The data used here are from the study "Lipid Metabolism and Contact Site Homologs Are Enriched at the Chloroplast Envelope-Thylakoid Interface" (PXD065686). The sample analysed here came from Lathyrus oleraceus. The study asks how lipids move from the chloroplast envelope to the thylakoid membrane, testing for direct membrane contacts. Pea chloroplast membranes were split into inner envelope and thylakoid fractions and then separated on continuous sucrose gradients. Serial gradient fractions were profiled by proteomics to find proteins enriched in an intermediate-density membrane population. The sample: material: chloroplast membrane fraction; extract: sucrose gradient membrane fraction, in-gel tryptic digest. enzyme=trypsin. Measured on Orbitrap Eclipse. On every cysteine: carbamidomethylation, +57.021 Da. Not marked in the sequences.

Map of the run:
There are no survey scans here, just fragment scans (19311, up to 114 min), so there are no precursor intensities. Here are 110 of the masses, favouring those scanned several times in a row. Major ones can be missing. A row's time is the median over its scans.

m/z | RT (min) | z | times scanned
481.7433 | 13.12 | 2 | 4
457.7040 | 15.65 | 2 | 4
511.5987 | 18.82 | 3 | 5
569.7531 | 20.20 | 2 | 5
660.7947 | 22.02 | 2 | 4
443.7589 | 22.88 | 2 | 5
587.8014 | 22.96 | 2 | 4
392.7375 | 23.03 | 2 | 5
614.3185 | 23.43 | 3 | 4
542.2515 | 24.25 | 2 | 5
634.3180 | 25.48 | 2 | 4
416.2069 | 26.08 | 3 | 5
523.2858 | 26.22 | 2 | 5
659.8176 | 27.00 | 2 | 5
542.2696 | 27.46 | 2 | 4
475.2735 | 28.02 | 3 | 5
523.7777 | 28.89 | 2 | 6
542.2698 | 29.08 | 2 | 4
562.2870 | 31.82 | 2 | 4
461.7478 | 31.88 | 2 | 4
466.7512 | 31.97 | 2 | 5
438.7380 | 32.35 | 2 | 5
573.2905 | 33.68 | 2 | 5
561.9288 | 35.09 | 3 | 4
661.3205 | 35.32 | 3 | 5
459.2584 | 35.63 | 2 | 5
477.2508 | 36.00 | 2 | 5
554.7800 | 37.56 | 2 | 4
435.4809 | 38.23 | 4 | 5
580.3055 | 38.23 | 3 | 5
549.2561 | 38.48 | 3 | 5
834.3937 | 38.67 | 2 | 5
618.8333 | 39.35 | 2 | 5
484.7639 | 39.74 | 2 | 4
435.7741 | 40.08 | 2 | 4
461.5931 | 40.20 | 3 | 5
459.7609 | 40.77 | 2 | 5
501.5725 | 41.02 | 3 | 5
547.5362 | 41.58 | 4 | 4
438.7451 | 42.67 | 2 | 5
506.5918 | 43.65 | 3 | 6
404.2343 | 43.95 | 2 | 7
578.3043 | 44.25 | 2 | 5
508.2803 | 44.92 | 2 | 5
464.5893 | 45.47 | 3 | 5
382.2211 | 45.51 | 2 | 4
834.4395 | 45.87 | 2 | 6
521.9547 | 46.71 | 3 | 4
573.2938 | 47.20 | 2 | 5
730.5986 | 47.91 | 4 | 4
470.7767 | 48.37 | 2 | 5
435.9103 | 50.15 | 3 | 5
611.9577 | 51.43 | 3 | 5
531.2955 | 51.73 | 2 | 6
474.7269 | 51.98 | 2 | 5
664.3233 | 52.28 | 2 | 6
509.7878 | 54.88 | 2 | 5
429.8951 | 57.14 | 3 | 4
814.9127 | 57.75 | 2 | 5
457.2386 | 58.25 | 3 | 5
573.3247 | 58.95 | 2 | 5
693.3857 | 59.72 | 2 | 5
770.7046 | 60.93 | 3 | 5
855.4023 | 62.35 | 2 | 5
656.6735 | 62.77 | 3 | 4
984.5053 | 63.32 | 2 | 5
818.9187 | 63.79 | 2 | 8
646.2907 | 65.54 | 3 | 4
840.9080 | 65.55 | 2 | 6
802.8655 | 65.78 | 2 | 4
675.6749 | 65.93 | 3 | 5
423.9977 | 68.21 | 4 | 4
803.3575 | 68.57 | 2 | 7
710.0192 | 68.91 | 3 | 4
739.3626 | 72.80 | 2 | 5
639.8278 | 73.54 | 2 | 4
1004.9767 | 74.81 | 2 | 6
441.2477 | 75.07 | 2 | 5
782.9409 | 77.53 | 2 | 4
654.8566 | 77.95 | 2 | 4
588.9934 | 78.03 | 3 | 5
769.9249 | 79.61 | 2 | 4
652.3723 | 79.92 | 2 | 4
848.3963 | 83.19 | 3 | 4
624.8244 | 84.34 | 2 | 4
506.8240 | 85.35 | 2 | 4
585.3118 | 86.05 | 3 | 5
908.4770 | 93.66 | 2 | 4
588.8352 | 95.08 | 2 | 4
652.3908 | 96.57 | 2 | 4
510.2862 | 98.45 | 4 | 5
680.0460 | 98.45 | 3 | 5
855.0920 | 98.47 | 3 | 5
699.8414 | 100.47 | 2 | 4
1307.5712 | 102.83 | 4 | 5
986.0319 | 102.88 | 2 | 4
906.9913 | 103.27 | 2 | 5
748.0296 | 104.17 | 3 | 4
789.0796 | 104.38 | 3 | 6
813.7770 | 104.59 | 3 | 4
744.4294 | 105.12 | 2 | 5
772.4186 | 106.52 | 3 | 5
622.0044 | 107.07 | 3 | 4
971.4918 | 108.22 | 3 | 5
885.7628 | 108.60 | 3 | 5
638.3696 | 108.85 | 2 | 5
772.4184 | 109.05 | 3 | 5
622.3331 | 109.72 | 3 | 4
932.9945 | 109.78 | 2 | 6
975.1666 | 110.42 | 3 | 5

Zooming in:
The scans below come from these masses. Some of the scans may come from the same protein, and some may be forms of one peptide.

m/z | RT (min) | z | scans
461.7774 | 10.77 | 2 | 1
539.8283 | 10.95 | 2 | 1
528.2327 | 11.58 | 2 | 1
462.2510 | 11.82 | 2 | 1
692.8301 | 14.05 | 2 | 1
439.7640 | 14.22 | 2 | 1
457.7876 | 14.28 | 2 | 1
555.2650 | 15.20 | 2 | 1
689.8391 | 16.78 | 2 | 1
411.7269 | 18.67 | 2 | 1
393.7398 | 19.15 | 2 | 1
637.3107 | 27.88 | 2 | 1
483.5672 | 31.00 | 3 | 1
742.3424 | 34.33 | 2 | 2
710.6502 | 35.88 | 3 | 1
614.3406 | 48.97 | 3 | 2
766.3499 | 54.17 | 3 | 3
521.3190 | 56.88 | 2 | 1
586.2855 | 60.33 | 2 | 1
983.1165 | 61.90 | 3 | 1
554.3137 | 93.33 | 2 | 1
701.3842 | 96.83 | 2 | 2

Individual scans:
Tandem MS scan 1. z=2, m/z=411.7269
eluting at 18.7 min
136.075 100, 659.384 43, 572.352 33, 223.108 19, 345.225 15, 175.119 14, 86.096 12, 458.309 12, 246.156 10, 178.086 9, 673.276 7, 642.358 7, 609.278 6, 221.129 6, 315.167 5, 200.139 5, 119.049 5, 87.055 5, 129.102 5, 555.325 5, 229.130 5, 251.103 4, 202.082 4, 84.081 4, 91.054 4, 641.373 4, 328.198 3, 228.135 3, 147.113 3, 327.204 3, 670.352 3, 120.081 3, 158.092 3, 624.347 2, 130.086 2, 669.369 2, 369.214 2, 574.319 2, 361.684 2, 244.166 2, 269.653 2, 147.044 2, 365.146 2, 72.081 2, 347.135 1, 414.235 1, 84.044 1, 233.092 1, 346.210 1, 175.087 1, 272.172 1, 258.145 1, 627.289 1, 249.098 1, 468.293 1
Labelled peaks:
y1 +R: 175.119
y2 +A: 246.156
y3 +V: 345.225
y4 +L: 458.309
y5 +N: 572.352
y6 +S: 659.384
b2 +YS: 251.103
b3 +N: 365.146
y1-NH3: 158.092
y2-NH3: 229.130
y3-NH3: 328.198
y5-NH3: 555.325
y6-H2O: 641.373
y6-NH3: 642.358
b2-H2O: 233.092
b3-H2O: 347.135
a2: 223.108
NL-CO internal: 200.139
SN internal: 202.082
NL internal: 228.135
SNL internal: 315.167
NLV internal: 327.204
SNLV internal: 414.235
immonium V: 72.081
immonium L/I: 86.096
immonium N: 87.055
immonium Y: 136.075
Best candidate: YSNLVAR
Conf.: confident, 99%

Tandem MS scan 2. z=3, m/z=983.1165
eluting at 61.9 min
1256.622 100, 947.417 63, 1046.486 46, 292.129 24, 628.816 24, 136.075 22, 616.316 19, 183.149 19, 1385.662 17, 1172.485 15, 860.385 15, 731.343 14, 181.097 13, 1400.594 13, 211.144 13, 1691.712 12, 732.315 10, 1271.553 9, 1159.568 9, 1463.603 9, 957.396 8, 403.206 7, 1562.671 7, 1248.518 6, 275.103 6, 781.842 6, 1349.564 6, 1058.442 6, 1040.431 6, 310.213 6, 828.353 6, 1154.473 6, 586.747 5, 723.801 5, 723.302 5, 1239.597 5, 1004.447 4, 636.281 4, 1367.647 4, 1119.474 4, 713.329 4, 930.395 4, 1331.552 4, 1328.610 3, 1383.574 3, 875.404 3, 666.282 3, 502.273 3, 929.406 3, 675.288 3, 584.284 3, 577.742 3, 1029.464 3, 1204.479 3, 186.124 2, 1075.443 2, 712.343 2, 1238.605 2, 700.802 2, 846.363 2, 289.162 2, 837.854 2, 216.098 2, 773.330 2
Labelled peaks:
y2 +NR: 289.162
y3 +N: 403.206
y4 +V: 502.273
y5 +N: 616.316
y6 +D: 731.343
y7 +E: 860.385
y8 +S: 947.417
y9 +V: 1046.486
y10 +I: 1159.568
y11 +P: 1256.622
y11^2: 628.816
y12 +E: 1385.662
y23^2: 1328.610
b2 +YQ: 292.129
b6: 712.343
b7 +Y: 875.404
b8 +E: 1004.447
b9 +D: 1119.474
b10 +E: 1248.518
b11 +T: 1349.564
b11^2: 675.288
b12 +N: 1463.603
b13 +V: 1562.671
b13^2: 781.842
b14 +E: 1691.712
b14^2: 846.363
y6-H2O: 713.329
y8-H2O: 929.406
y8-NH3: 930.395
y9-NH3: 1029.464
y11-H2O: 1238.605
y11-NH3: 1239.597
y12-H2O: 1367.647
b2-NH3: 275.103
b11-H2O: 1331.552
b11-H2O^2: 666.282
b12-H2O^2: 723.302
b12-NH3^2: 723.801
b13-NH3^2: 773.330
b14-NH3^2: 837.854
PI-CO internal: 183.149
PI internal: 211.144
TN internal: 216.098
PIV internal: 310.213
PVSHY internal: 584.284
immonium Y: 136.075
Best candidate: YQPVSHYEDETNVEPIVSEDNVNNR
Conf.: confident, 99%

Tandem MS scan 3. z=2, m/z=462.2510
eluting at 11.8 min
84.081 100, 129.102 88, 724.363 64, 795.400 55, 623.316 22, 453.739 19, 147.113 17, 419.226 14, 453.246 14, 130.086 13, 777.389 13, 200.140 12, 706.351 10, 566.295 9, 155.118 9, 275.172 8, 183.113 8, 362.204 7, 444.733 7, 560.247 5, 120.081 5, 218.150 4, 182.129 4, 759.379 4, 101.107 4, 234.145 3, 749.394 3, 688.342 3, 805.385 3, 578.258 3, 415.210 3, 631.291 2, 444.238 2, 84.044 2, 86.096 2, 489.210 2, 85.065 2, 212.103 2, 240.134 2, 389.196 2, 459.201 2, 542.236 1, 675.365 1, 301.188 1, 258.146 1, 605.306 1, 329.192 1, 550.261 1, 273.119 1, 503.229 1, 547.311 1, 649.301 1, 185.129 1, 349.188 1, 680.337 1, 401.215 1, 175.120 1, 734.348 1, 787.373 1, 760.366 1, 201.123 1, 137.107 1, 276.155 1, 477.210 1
Labelled peaks:
y1 +K: 147.113
y2 +A: 218.150
y3 +G: 275.172
y4 +S: 362.204
y5 +G: 419.226
y6 +F: 566.295
y7 +G: 623.316
y8 +T: 724.363
y9 +A: 795.400
b2 +KA: 200.140
b3 +T: 301.188
b8: 706.351
b9 +A: 777.389
b9^2: 389.196
y1-H2O: 129.102
y1-NH3: 130.086
y2-NH3: 201.123
y3-NH3: 258.146
y5-H2O: 401.215
y7-H2O: 605.306
b2-H2O: 182.129
b2-NH3: 183.113
b8-H2O: 688.342
b9-H2O: 759.379
b9-NH3: 760.366
a1: 101.107
a9: 749.394
prec-H2O^2: 453.246
prec-NH3^2: 453.739
GSGA internal: 273.119
immonium K-NH3: 84.081
immonium F: 120.081
Best candidate: KATGFGSGAK
Conf.: confident, 99%

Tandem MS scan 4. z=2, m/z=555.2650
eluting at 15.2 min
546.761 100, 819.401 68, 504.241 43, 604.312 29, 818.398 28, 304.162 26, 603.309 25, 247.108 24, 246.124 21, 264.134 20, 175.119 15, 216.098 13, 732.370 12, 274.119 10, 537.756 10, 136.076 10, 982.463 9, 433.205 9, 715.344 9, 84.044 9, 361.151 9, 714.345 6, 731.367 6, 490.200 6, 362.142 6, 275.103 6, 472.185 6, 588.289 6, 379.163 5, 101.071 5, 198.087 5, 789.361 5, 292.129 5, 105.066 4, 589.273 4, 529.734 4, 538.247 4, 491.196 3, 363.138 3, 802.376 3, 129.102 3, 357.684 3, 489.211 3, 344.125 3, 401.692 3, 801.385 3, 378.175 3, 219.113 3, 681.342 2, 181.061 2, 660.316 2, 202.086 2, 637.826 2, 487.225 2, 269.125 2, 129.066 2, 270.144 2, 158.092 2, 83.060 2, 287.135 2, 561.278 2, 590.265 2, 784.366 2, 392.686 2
Labelled peaks:
y1 +R: 175.119
y2 +E: 304.162
y3 +E: 433.205
y4 +A: 504.241
y5 +V: 603.309
y6 +Q: 731.367
y7 +S: 818.398
b2 +QY: 292.129
b3 +S: 379.163
y1-NH3: 158.092
y2-NH3: 287.135
y6-NH3: 714.345
b2-H2O: 274.119
b2-NH3: 275.103
b3-H2O: 361.151
b4-H2O: 489.211
a1: 101.071
a2: 264.134
SQ-H2O internal: 198.087
SQ internal: 216.098
immonium E-H2O: 84.044
immonium Y: 136.076
Best candidate: QYSQVAEER
Conf.: confident, 99%

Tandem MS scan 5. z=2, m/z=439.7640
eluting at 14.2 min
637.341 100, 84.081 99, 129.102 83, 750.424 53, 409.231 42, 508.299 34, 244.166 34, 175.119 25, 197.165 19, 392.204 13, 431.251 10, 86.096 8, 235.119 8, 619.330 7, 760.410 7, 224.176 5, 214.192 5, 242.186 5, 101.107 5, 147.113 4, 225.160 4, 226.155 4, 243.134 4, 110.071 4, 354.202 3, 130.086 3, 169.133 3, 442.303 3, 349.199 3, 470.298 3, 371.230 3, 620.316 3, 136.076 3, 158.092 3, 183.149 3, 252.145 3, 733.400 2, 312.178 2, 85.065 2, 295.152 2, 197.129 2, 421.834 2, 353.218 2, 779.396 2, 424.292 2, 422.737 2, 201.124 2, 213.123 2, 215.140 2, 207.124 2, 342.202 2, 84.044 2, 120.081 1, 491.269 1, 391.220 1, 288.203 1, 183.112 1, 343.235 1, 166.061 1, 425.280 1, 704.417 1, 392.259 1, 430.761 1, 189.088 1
Labelled peaks:
y1 +R: 175.119
y2 +H: 312.178
y3 +P: 409.231
y4 +V: 508.299
y5 +E: 637.341
y6 +I: 750.424
b2 +KI: 242.186
b3 +E: 371.230
b4 +V: 470.298
y1-NH3: 158.092
y2-NH3: 295.152
y3-H2O: 391.220
y3-NH3: 392.204
y4-NH3: 491.269
y5-H2O: 619.330
y5-NH3: 620.316
y6-NH3: 733.400
b2-H2O: 224.176
b2-NH3: 225.160
b3-H2O: 353.218
b3-NH3: 354.202
a1: 101.107
a2: 214.192
a3: 343.235
a4: 442.303
prec-H2O^2: 430.761
prec-NH3^2: 431.251
VP-CO internal: 169.133
VP internal: 197.129
PH-CO internal: 207.124
IE-CO internal: 215.140
PH internal: 235.119
IE internal: 243.134
IEV internal: 342.202
immonium E-H2O: 84.044
immonium K-NH3: 84.081
immonium L/I: 86.096
immonium H: 110.071
Best candidate: KIEVPHR
Conf.: confident, 99%

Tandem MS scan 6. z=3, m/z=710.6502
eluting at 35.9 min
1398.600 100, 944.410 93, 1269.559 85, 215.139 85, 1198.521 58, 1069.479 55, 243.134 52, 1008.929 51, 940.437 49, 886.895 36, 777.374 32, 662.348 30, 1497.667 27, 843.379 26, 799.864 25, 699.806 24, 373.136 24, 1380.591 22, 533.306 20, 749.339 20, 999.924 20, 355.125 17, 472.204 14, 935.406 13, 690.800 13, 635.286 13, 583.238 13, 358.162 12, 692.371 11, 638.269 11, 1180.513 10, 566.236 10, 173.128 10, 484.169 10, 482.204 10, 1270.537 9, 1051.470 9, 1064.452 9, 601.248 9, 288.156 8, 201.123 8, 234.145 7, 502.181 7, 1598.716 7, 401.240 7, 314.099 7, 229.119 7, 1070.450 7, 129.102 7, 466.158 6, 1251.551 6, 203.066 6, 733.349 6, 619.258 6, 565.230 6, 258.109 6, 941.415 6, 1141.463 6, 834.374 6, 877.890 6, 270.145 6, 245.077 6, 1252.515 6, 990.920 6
Labelled peaks:
y4: 533.306
y5 +E: 662.348
y6 +D: 777.374
y7 +Y: 940.437
y8 +E: 1069.479
y9 +E: 1198.521
y10 +A: 1269.559
y10^2: 635.286
y11 +E: 1398.600
y11^2: 699.806
y12 +V: 1497.667
y12^2: 749.339
y13 +T: 1598.716
y13^2: 799.864
y14^2 +S: 843.379
y15^2 +S: 886.895
y16^2 +D: 944.410
y17^2 +E: 1008.929
b2 +IE: 243.134
b3 +D: 358.162
y1-H2O: 129.102
y8-H2O: 1051.470
y9-H2O: 1180.513
y10-H2O: 1251.551
y11-H2O: 1380.591
y11-H2O^2: 690.800
y14-H2O^2: 834.374
y15-H2O^2: 877.890
y16-H2O^2: 935.406
y17-H2O^2: 999.924
a2: 215.139
TV-CO internal: 173.128
TV internal: 201.123
DS internal: 203.066
VE internal: 229.119
ED internal: 245.077
STV-H2O internal: 270.145
STV internal: 288.156
Best candidate: IEDSSTVEAEEYDETREK
Conf.: confident, 99%

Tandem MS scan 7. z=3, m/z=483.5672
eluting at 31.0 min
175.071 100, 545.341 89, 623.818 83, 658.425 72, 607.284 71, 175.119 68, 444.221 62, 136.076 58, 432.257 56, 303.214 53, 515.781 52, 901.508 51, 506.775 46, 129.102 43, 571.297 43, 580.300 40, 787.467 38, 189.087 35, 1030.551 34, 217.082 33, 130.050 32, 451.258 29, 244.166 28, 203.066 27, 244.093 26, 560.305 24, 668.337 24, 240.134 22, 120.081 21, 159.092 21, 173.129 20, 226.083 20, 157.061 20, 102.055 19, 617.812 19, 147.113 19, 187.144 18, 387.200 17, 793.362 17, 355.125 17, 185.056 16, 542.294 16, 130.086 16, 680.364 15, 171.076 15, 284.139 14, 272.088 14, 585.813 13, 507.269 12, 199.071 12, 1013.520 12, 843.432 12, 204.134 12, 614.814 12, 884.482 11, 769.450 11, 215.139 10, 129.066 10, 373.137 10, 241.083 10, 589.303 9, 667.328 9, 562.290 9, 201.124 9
Labelled peaks:
y1 +R: 175.119
y2 +K: 303.214
y3 +E: 432.257
y4 +L: 545.341
y5 +L: 658.425
y6 +E: 787.467
y7 +N: 901.508
y7^2: 451.258
y8 +E: 1030.551
y8^2: 515.781
y9^2 +E: 580.300
y10^2 +S: 623.818
y11^2 +S: 667.328
b2 +DS: 203.066
y6-H2O: 769.450
y7-NH3: 884.482
y8-NH3: 1013.520
y8-H2O^2: 506.775
y8-NH3^2: 507.269
y9-H2O^2: 571.297
y10-H2O^2: 614.814
b2-H2O: 185.056
b3-H2O: 272.088
a2: 175.071
SE-CO internal: 189.087
SE-H2O internal: 199.071
SE internal: 217.082
EN-H2O internal: 226.083
EN internal: 244.093
EEN-H2O internal: 355.125
EEN internal: 373.137
immonium E: 102.055
Best candidate: DSSEENELLEKR
Conf.: confident, 99%
Likely co-fragmented peptide: KVSSASPWYGPDR/3 at m/z 483.91, with y3 387.200, y4 444.221, b6 560.305, y5 607.284, y6 793.362, b8 843.432

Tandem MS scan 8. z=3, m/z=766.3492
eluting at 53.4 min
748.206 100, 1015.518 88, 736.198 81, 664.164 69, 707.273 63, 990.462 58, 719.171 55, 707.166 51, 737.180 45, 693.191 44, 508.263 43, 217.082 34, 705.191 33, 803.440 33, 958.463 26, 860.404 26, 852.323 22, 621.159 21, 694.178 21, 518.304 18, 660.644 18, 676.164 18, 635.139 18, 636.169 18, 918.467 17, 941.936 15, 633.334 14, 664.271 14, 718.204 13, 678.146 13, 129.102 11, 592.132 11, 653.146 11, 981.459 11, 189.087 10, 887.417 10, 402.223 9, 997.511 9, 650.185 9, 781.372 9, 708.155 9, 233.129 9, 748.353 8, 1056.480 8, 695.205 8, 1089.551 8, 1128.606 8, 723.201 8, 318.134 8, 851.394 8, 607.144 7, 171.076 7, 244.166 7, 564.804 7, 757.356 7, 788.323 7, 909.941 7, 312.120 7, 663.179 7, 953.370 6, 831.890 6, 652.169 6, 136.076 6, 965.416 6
Labelled peaks: no ion series assigned
Best candidate: not identified

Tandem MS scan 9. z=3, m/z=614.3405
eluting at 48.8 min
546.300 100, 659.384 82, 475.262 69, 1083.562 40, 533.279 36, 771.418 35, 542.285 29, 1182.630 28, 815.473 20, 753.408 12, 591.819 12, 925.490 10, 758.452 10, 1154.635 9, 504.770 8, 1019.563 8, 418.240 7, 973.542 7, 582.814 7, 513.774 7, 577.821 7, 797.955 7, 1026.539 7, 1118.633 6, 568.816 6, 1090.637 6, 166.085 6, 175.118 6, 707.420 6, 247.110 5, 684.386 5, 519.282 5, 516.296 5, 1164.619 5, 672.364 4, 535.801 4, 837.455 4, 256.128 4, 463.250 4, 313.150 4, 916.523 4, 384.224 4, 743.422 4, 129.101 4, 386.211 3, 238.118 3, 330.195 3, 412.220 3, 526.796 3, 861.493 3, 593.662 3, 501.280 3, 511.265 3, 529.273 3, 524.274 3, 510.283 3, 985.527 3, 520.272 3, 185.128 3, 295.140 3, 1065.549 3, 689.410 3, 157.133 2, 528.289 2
Labelled peaks:
y1 +R: 175.118
y4 +GSV: 418.240
y5 +G: 475.262
y6 +A: 546.300
y7 +I: 659.384
y7^2: 330.195
y8 +V: 758.452
y9 +G: 815.473
y10 +T: 916.523
y11 +G: 973.542
y12^2 +P: 535.801
y17^2: 797.955
b2 +VM(ox): 247.110
b4 +LR: 516.296
b6 +PA: 684.386
b7 +S: 771.418
b7^2: 386.211
b9 +PG: 925.490
b9^2: 463.250
b10 +T: 1026.539
b10^2: 513.774
b11 +G: 1083.562
b11^2: 542.285
b12 +V: 1182.630
b12^2: 591.819
y6-H2O: 528.289
y6-NH3: 529.273
y12-H2O^2: 526.796
b7-CH4SO: 707.420
b7-H2O: 753.408
b9-CH4SO: 861.493
b10-H2O^2: 504.770
b11-CH4SO: 1019.563
b11-H2O: 1065.549
b11-H2O^2: 533.279
b12-CH4SO: 1118.633
b12-H2O: 1164.619
b12-H2O^2: 582.814
a7: 743.422
a12: 1154.635
IA-CO internal: 157.133
IA internal: 185.128
PAS-H2O internal: 238.118
PAS internal: 256.128
ASPG internal: 313.150
PGTGV internal: 412.220
Best candidate: VM(ox)LRPASPGTGVIAGGSVR
Conf.: confident, 99%

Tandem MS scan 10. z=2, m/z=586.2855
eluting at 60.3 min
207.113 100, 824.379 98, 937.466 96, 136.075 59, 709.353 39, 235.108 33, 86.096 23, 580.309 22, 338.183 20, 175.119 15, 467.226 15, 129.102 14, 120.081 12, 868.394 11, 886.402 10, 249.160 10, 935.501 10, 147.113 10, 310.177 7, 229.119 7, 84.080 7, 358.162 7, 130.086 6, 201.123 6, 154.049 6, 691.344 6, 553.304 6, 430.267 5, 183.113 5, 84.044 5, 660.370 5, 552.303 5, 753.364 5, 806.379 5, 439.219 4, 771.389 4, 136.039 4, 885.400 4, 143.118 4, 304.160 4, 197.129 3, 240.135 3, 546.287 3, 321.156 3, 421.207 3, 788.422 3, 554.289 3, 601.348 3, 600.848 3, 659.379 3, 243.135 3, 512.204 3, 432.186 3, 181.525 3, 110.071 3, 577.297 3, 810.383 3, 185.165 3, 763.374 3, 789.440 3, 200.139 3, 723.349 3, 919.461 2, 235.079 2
Labelled peaks:
y1 +R: 175.119
y2 +Y: 338.183
y3 +E: 467.226
y4 +I: 580.309
y5 +E: 709.353
y6 +D: 824.379
y7 +L: 937.466
b2 +AY: 235.108
y2-NH3: 321.156
y5-H2O: 691.344
y7-H2O: 919.461
a2: 207.113
LD-CO internal: 201.123
LD internal: 229.119
EI internal: 243.135
LDE internal: 358.162
immonium E-H2O: 84.044
immonium L/I: 86.096
immonium Y: 136.075
Best candidate: AYLDEIEYR
Conf.: confident, 99%

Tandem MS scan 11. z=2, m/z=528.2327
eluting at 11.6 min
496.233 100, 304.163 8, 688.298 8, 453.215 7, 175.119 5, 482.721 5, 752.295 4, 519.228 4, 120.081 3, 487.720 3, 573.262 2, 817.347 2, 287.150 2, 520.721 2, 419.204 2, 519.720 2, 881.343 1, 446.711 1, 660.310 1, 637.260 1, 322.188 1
Labelled peaks:
y1 +R: 175.119
y2 +E: 304.163
y5 +GM(ox)E: 637.260
b3 +FRD: 419.204
b6 +GM(ox)E: 752.295
b7 +E: 881.343
y5-CH4SO: 573.262
b2-NH3: 287.150
b7-CH4SO: 817.347
prec-CH4SO^2: 496.233
prec-H2O^2: 519.228
prec-NH3^2: 519.720
immonium F: 120.081
Best candidate: FRDGM(ox)EER
Conf.: probable, 90%

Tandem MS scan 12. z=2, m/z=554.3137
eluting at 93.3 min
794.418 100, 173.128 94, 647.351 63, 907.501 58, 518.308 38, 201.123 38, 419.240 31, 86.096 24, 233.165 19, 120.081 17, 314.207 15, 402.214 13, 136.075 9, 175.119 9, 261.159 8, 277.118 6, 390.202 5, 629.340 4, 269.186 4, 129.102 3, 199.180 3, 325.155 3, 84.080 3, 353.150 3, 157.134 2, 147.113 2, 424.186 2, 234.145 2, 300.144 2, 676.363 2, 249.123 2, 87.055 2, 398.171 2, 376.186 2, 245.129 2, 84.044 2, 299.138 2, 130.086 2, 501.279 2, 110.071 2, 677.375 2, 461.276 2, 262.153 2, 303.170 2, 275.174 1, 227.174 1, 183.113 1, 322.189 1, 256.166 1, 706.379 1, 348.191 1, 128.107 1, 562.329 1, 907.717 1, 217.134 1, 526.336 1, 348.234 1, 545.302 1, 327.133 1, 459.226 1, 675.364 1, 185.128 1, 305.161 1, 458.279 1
Labelled peaks:
y1 +R: 175.119
y2 +F: 322.189
y3 +P: 419.240
y4 +V: 518.308
y5 +E: 647.351
y6 +F: 794.418
y7 +L: 907.501
b2 +SL: 201.123
b3 +L: 314.207
b4 +F: 461.276
y2-NH3: 305.161
y3-NH3: 402.214
y4-NH3: 501.279
y5-H2O: 629.340
b2-H2O: 183.113
a2: 173.128
prec-H2O^2: 545.302
LL-CO internal: 199.180
PF-CO internal: 217.134
LL internal: 227.174
LF-CO internal: 233.165
PF internal: 245.129
FE-CO internal: 249.123
LF internal: 261.159
FE internal: 277.118
FEV internal: 376.186
LFE internal: 390.202
immonium E-H2O: 84.044
immonium L/I: 86.096
immonium F: 120.081
Best candidate: SLLFEVPFR
Conf.: confident, 99%

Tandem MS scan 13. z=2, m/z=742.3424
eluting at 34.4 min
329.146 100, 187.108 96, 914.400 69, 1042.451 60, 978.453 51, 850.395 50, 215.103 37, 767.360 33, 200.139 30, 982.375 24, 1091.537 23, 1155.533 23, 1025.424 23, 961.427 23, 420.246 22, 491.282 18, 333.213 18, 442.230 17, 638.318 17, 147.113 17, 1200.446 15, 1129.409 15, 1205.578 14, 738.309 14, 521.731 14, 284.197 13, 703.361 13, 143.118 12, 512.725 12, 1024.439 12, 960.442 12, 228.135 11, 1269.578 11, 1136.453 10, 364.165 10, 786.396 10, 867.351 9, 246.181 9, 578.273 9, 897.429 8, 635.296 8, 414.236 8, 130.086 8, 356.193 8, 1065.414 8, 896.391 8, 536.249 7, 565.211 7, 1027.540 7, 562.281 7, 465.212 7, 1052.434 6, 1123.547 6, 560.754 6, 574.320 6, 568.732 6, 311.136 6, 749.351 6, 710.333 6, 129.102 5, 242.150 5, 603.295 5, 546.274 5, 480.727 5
Labelled peaks:
y1 +K: 147.113
y2 +V: 246.181
y3 +S: 333.213
y4 +S: 420.246
y5 +A: 491.282
y6 +M(ox): 638.318
y7 +E: 767.360
y8 +M(ox): 914.400
y9 +Q: 1042.451
y9^2: 521.731
y10 +L: 1155.533
y10^2: 578.273
y11 +N: 1269.578
y11^2: 635.296
b2 +DV: 215.103
b3 +N: 329.146
b4 +L: 442.230
y1-H2O: 129.102
y1-NH3: 130.086
y6-CH4SO: 574.320
y7-CH4SO: 703.361
y7-H2O: 749.351
y8-CH4SO: 850.395
y8-H2O: 896.391
y9-CH4SO: 978.453
y9-H2O: 1024.439
y9-NH3: 1025.424
y9-H2O^2: 512.725
y10-CH4SO: 1091.537
y10-CH4SO^2: 546.274
y11-CH4SO: 1205.578
y11-CH4SO^2: 603.295
b3-H2O: 311.136
a2: 187.108
a4: 414.236
NL-CO internal: 200.139
NL internal: 228.135
LQ internal: 242.150
NLQ internal: 356.193
Best candidate: DVNLQM(ox)EM(ox)ASSVK
Conf.: confident, 99%

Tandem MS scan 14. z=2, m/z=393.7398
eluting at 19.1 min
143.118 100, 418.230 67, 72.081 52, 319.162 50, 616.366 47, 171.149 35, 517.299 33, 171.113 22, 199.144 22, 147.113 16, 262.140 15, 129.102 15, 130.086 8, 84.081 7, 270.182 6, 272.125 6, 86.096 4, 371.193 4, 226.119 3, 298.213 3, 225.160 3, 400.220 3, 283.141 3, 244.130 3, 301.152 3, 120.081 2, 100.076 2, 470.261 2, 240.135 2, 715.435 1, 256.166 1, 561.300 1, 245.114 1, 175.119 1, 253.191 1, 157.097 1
Labelled peaks:
y1 +K: 147.113
y2 +D: 262.140
y3 +G: 319.162
y4 +V: 418.230
y5 +V: 517.299
y6 +V: 616.366
y7 +V: 715.435
b2 +AV: 171.113
b3 +V: 270.182
y1-H2O: 129.102
y1-NH3: 130.086
y2-H2O: 244.130
y2-NH3: 245.114
y3-H2O: 301.152
y4-H2O: 400.220
a2: 143.118
VG internal: 157.097
VV-CO internal: 171.149
VV internal: 199.144
VVG internal: 256.166
VGD internal: 272.125
VVV internal: 298.213
VVGD internal: 371.193
immonium V: 72.081
immonium K-NH3: 84.081
Best candidate: AVVVVGDK
Conf.: confident, 99%

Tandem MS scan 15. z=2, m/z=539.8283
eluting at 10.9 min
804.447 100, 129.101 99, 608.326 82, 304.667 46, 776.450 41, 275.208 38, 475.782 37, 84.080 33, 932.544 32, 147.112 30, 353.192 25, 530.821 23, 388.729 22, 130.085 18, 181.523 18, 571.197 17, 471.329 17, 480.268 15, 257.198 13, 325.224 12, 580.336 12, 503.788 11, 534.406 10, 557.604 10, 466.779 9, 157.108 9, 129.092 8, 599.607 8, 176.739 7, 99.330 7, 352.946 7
Labelled peaks:
y1 +K: 147.112
y2 +K: 275.208
y4 +PV: 471.329
b4: 480.268
b5 +Q: 608.326
b5^2: 304.667
b6^2 +P: 353.192
b7 +V: 804.447
b8 +K: 932.544
b8^2: 466.779
y1-H2O: 129.101
y1-NH3: 130.085
y2-H2O: 257.198
a7: 776.450
prec-H2O^2: 530.821
PVK internal: 325.224
immonium K-NH3: 84.080
Best candidate: RHSVQPVKK
Conf.: confident, 99%

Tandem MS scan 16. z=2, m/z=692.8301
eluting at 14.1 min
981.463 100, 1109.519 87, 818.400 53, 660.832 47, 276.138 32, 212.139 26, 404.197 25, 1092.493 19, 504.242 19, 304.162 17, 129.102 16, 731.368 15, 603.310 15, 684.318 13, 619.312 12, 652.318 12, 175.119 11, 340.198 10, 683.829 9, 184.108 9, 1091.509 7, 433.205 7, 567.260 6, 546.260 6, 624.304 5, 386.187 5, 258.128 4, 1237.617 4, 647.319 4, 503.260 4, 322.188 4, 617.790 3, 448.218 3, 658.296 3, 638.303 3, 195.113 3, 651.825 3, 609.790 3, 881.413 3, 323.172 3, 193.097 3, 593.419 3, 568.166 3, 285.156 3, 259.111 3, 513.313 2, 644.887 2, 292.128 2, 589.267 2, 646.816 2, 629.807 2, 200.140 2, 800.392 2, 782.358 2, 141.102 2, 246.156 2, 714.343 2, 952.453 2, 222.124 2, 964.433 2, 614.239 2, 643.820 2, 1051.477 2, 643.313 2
Against scan 4, this peptide measures about 275.13 Da heavier. Recurring here: that scan's y1, y2, y3, y4, y5, y6 and y7. Moved by the same mass: that scan's b2 to 567.260 (b4 here).
Labelled peaks:
y1 +R: 175.119
y2 +E: 304.162
y3 +E: 433.205
y4 +A: 504.242
y5 +V: 603.310
y6 +Q: 731.368
y7 +S: 818.400
y8 +Y: 981.463
y9 +Q: 1109.519
y10 +K: 1237.617
y10^2: 619.312
b2 +M(ox)K: 276.138
b3 +Q: 404.197
b4 +Y: 567.260
b6 +SQ: 782.358
b7 +V: 881.413
b8 +A: 952.453
y6-NH3: 714.343
y7-H2O: 800.392
y8-NH3: 964.433
y9-H2O: 1091.509
y9-NH3: 1092.493
y9-H2O^2: 546.260
b2-CH4SO: 212.139
b2-H2O: 258.128
b2-NH3: 259.111
b3-CH4SO: 340.198
b3-H2O: 386.187
b4-CH4SO: 503.260
prec-CH4SO^2: 660.832
prec-H2O^2: 683.829
prec-NH3^2: 684.318
QY internal: 292.128
Best candidate: M(ox)KQYSQVAEER
Conf.: confident, 99%

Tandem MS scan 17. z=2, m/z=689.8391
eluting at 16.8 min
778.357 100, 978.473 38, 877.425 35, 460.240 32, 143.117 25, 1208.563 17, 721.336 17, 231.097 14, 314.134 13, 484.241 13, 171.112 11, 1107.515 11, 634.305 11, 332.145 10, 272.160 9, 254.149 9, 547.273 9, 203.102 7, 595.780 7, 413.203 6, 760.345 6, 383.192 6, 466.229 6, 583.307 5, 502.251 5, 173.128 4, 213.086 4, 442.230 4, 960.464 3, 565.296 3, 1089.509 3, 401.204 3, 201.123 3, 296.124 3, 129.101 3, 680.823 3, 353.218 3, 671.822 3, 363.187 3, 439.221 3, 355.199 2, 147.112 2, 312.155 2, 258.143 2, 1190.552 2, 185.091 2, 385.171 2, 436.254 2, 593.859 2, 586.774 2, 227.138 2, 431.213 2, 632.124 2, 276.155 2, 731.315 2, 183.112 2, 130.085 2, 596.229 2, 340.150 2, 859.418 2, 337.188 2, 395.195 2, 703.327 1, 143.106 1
Labelled peaks:
y1 +K: 147.112
y2 +E: 276.155
y3 +S: 363.187
y4 +P: 460.240
y5 +S: 547.273
y6 +S: 634.305
y7 +S: 721.336
y8 +G: 778.357
y9 +V: 877.425
y9^2: 439.221
y10 +T: 978.473
y11 +E: 1107.515
y12 +T: 1208.563
b2 +AV: 171.112
b3 +T: 272.160
b4 +E: 401.204
b5 +T: 502.251
y1-H2O: 129.101
y1-NH3: 130.085
y2-H2O: 258.143
y4-H2O: 442.230
y7-H2O: 703.327
y8-H2O: 760.345
y9-H2O: 859.418
y10-H2O: 960.464
y11-H2O: 1089.509
y12-H2O: 1190.552
y12-H2O^2: 595.780
b3-H2O: 254.149
b4-H2O: 383.192
b5-H2O: 484.241
b6-H2O: 583.307
a2: 143.117
VT-CO internal: 173.128
VT-H2O internal: 183.112
SP internal: 185.091
VT internal: 201.123
TE-CO internal: 203.102
TE-H2O internal: 213.086
TE internal: 231.097
PSE-H2O internal: 296.124
PSE internal: 314.134
TET internal: 332.145
VTET internal: 431.213
Best candidate: AVTETVGSSSPSEK
Conf.: confident, 99%

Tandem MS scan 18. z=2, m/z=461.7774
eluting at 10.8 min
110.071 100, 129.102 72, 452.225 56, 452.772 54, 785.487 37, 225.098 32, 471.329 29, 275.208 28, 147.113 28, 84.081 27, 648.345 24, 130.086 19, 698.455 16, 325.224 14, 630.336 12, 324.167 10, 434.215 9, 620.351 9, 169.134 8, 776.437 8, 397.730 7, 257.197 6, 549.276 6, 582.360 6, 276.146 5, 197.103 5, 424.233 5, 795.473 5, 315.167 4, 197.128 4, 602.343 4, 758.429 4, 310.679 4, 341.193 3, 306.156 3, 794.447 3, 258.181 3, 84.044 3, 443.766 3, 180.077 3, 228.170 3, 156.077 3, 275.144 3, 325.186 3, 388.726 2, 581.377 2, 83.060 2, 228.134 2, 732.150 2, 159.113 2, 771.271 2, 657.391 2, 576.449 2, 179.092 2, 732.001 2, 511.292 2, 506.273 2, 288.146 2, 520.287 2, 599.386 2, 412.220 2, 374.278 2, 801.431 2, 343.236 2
Against scan 15, the neutral mass is about 156.10 Da lighter. Recurring here: scan 15's y1, y2 and y4. Moved by the same mass, divided by the ion's charge: scan 15's b4 to 324.167 (b3 here), b5 to 452.225 (b4 here), b6^2 to 275.144 (b5^2 here), b7 to 648.345 (b6 here), b8 to 776.437 (b7 here).
Labelled peaks:
y1 +K: 147.113
y2 +K: 275.208
y3 +V: 374.278
y4 +P: 471.329
y5 +Q: 599.386
y6 +V: 698.455
y7 +S: 785.487
b2 +HS: 225.098
b3 +V: 324.167
b4 +Q: 452.225
b5 +P: 549.276
b5^2: 275.144
b6 +V: 648.345
b7 +K: 776.437
b7^2: 388.726
y1-H2O: 129.102
y1-NH3: 130.086
y2-H2O: 257.197
y2-NH3: 258.181
y5-NH3: 582.360
b3-H2O: 306.156
b4-H2O: 434.215
b6-H2O: 630.336
b7-H2O: 758.429
a2: 197.103
a4: 424.233
a6: 620.351
prec-H2O^2: 452.772
PV-CO internal: 169.134
PV internal: 197.128
VQ internal: 228.134
VK internal: 228.170
SVQ internal: 315.167
VQP internal: 325.186
PVK internal: 325.224
SVQP internal: 412.220
immonium Q-NH3: 84.044
immonium K-NH3: 84.081
immonium H: 110.071
Best candidate: HSVQPVKK
Conf.: confident, 99%

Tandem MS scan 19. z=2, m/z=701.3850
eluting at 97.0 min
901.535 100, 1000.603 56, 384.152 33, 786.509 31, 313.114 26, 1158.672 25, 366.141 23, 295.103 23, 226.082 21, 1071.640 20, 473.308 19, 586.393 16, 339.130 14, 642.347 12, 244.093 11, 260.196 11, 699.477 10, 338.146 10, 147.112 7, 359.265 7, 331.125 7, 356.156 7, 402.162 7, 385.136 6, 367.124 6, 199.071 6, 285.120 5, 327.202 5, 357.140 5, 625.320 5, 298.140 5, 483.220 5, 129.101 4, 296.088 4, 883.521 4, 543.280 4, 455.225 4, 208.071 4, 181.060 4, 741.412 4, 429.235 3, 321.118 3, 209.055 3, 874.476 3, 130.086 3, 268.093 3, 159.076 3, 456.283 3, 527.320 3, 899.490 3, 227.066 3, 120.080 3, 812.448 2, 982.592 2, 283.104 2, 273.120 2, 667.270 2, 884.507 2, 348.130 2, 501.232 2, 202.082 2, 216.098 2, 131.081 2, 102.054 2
Labelled peaks:
y1 +K: 147.112
y2 +L: 260.196
y3 +V: 359.265
y4 +N: 473.308
y5 +L: 586.393
y6 +L: 699.477
y7 +S: 786.509
y8 +D: 901.535
y9 +V: 1000.603
y10 +A: 1071.640
y11 +S: 1158.672
b2 +EN: 244.093
b3 +S: 331.125
b4 +A: 402.162
b5 +V: 501.232
y1-H2O: 129.101
y1-NH3: 130.086
y4-NH3: 456.283
y8-H2O: 883.521
y8-NH3: 884.507
y9-H2O: 982.592
y10-H2O^2: 527.320
b2-H2O: 226.082
b2-NH3: 227.066
b3-H2O: 313.114
b4-H2O: 384.152
b4-NH3: 385.136
b5-H2O: 483.220
a1: 102.054
a2: 216.098
SA-CO internal: 131.081
SA internal: 159.076
NS internal: 202.082
NSA internal: 273.120
LNV internal: 327.202
DSLL internal: 429.235
Best candidate: ENSAVDSLLNVLK
Conf.: confident, 99%

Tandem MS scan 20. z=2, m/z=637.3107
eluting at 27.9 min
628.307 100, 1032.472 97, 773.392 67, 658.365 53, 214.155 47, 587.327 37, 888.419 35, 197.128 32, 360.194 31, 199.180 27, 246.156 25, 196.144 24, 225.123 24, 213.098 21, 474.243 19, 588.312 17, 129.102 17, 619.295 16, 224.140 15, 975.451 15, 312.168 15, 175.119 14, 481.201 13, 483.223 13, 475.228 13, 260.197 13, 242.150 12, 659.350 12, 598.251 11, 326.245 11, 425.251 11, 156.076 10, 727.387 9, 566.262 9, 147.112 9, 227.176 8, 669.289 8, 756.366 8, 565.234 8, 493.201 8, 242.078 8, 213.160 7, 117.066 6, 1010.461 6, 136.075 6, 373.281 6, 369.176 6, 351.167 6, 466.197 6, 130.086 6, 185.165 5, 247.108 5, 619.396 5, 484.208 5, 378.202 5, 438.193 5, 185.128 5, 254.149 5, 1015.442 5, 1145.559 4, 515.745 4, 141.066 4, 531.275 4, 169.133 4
Labelled peaks:
y1 +R: 175.119
y2 +A: 246.156
y4 +N(deam)N: 475.228
y5 +L: 588.312
y6 +A: 659.350
y7 +N: 773.392
y8 +D: 888.419
y9 +S: 975.451
y10 +G: 1032.472
y11 +L: 1145.559
b2 +QL: 242.150
y7-NH3: 756.366
y10-NH3: 1015.442
b2-H2O: 224.140
b2-NH3: 225.123
b4-NH3: 369.176
b5-H2O: 483.223
b5-NH3: 484.208
b6-NH3: 598.251
b7-NH3: 669.289
b10-H2O: 1010.461
a2: 214.155
prec-H2O^2: 628.307
AL internal: 185.128
Best candidate: QLGSDNALN(deam)NAR
Conf.: possible, 55%
Lower-ranked matches: QLGSDNALNN(deam)AR, unlikely, 20%; QLGSDN(deam)ALNNAR, unlikely, 20%
Same sequence; the site is what is uncertain.

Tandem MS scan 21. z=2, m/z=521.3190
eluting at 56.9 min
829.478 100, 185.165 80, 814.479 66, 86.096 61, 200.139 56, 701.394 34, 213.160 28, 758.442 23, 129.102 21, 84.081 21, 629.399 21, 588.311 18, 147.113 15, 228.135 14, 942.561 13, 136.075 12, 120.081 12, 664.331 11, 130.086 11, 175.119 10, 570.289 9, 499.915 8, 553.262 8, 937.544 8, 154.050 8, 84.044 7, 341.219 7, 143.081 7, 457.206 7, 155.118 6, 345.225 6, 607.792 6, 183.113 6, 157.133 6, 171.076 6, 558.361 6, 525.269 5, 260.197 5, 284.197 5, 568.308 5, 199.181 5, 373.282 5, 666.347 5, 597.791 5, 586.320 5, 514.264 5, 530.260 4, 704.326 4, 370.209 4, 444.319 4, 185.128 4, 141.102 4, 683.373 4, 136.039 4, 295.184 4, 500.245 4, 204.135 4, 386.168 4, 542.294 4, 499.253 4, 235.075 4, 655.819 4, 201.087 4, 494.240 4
Labelled peaks:
y1 +K: 147.113
y2 +L: 260.197
y3 +L: 373.282
y4 +A: 444.319
y5 +N: 558.361
y6 +A: 629.399
y7 +E: 758.442
y8 +A: 829.478
y9 +L: 942.561
b2 +VL: 213.160
b3 +A: 284.197
y1-H2O: 129.102
y1-NH3: 130.086
a2: 185.165
LA-CO internal: 157.133
LA internal: 185.128
AE internal: 201.087
ANAL internal: 370.209
AEAN internal: 386.168
immonium E-H2O: 84.044
immonium K-NH3: 84.081
immonium L/I: 86.096
Best candidate: VLAEANALLK
Conf.: confident, 99%

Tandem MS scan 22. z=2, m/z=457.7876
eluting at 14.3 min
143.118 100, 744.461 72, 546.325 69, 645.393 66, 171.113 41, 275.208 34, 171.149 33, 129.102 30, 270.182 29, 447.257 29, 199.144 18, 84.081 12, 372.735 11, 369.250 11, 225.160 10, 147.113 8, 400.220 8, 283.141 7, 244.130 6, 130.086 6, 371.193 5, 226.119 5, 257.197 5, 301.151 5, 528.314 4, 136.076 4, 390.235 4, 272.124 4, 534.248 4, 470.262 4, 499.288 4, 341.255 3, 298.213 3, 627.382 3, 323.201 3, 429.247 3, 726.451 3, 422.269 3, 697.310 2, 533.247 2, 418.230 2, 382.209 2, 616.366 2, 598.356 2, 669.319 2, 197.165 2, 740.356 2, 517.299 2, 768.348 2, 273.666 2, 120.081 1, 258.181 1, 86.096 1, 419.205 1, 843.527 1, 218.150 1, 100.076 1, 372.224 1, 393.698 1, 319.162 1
Against scan 14, the neutral mass is about 128.10 Da heavier. The peaks in common include that scan's b2, b3 and y1. Moved by the same mass: scan 14's y2 to 390.235 (y3 here), y3 to 447.257 (y4 here), y4 to 546.325 (y5 here), y5 to 645.393 (y6 here), y6 to 744.461 (y7 here).
Labelled peaks:
y1 +K: 147.113
y2 +K: 275.208
y3 +D: 390.235
y4 +G: 447.257
y5 +V: 546.325
y5^2: 273.666
y6 +V: 645.393
y6^2: 323.201
y7 +V: 744.461
y7^2: 372.735
y8 +V: 843.527
y8^2: 422.269
b2 +AV: 171.113
b3 +V: 270.182
b4 +V: 369.250
y1-H2O: 129.102
y1-NH3: 130.086
y2-H2O: 257.197
y2-NH3: 258.181
y3-H2O: 372.224
y4-H2O: 429.247
y5-H2O: 528.314
y6-H2O: 627.382
y7-H2O: 726.451
a2: 143.118
a4: 341.255
VV-CO internal: 171.149
VV internal: 199.144
DK internal: 244.130
VGD internal: 272.124
VVV internal: 298.213
GDK internal: 301.151
VVGD internal: 371.193
VGDK internal: 400.220
immonium K-NH3: 84.081
Best candidate: AVVVVGDKK
Conf.: confident, 99%

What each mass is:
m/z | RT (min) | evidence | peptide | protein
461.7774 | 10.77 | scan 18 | HSVQPVKK | Rho termination factor-like N-terminal domain-containing protein (A0A9D5A4I8)
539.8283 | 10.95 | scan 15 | RHSVQPVKK | Rho termination factor-like N-terminal domain-containing protein (A0A9D5A4I8)
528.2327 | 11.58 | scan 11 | FRDGM(ox)EER | Small ribosomal subunit protein uS5c (A0A9D4ZVY5)
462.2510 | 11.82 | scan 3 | KATGFGSGAK | Small ribosomal subunit protein uS5c (A0A9D4ZVY5)
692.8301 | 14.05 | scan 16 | M(ox)KQYSQVAEER | Small ribosomal subunit protein uS5c (A0A9D4ZVY5)
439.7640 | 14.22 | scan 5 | KIEVPHR | Rho termination factor-like N-terminal domain-containing protein (A0A9D5A4I8)
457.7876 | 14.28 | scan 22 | AVVVVGDKK | Small ribosomal subunit protein uS5c (A0A9D4ZVY5)
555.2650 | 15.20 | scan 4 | QYSQVAEER | Small ribosomal subunit protein uS5c (A0A9D4ZVY5)
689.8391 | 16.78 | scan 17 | AVTETVGSSSPSEK | AIG1-type G domain-containing protein (A0A9D5GZA4)
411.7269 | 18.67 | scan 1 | YSNLVAR | AIG1-type G domain-containing protein (A0A9D5GZA4)
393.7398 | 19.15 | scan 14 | AVVVVGDK | Small ribosomal subunit protein uS5c (A0A9D4ZVY5)
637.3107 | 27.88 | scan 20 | QLGSDNALN(deam)NAR (site uncertain) | Small ribosomal subunit protein uS5c (A0A9D4ZVY5)
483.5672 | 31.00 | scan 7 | DSSEENELLEKR | Chlororespiratory reduction 42 (A0A9D5AIH4)
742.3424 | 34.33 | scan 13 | DVNLQM(ox)EM(ox)ASSVK | AIG1-type G domain-containing protein (A0A9D5GZA4)
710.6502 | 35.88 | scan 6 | IEDSSTVEAEEYDETREK | AIG1-type G domain-containing protein (A0A9D5GZA4)
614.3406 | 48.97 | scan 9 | VM(ox)LRPASPGTGVIAGGSVR | Small ribosomal subunit protein uS5c (A0A9D4ZVY5)
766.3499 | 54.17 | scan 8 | unlabelled | -
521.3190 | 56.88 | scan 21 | VLAEANALLK | a variant or close relative of AIG1-type G domain-containing protein (A0A9D5GZA4)
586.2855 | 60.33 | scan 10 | AYLDEIEYR | a variant or close relative of AIG1-type G domain-containing protein (A0A9D5GZA4)
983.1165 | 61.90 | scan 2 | YQPVSHYEDETNVEPIVSEDNVNNR | Rho termination factor-like N-terminal domain-containing protein (A0A9D5A4I8)
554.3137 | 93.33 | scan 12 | SLLFEVPFR | Protein SUPPRESSOR OF QUENCHING 1 (A0A9D4XT53)
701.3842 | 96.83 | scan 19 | ENSAVDSLLNVLK | Rho termination factor-like N-terminal domain-containing protein (A0A9D5A4I8)

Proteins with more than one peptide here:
- Scans 1, 6, 10, 13, 17 and 21: 6 peptides of AIG1-type G domain-containing protein (KIW84_014572, A0A9D5GZA4) or of its close relatives.
- Scans 2, 5, 15, 18 and 19: 5 peptides of Rho termination factor-like N-terminal domain-containing protein (KIW84_061499, A0A9D5A4I8). These scans cover residues 156-162, 166-187 and 253-277 of its 374 residues.
- Scans 3, 4, 9, 11, 14, 16, 20 and 22: 8 peptides of Small ribosomal subunit protein uS5c (KIW84_072995, A0A9D4ZVY5). These scans cover residues 140-149, 154-161, 182-190, 242-260, 275-286 and 295-305 of its 314 residues.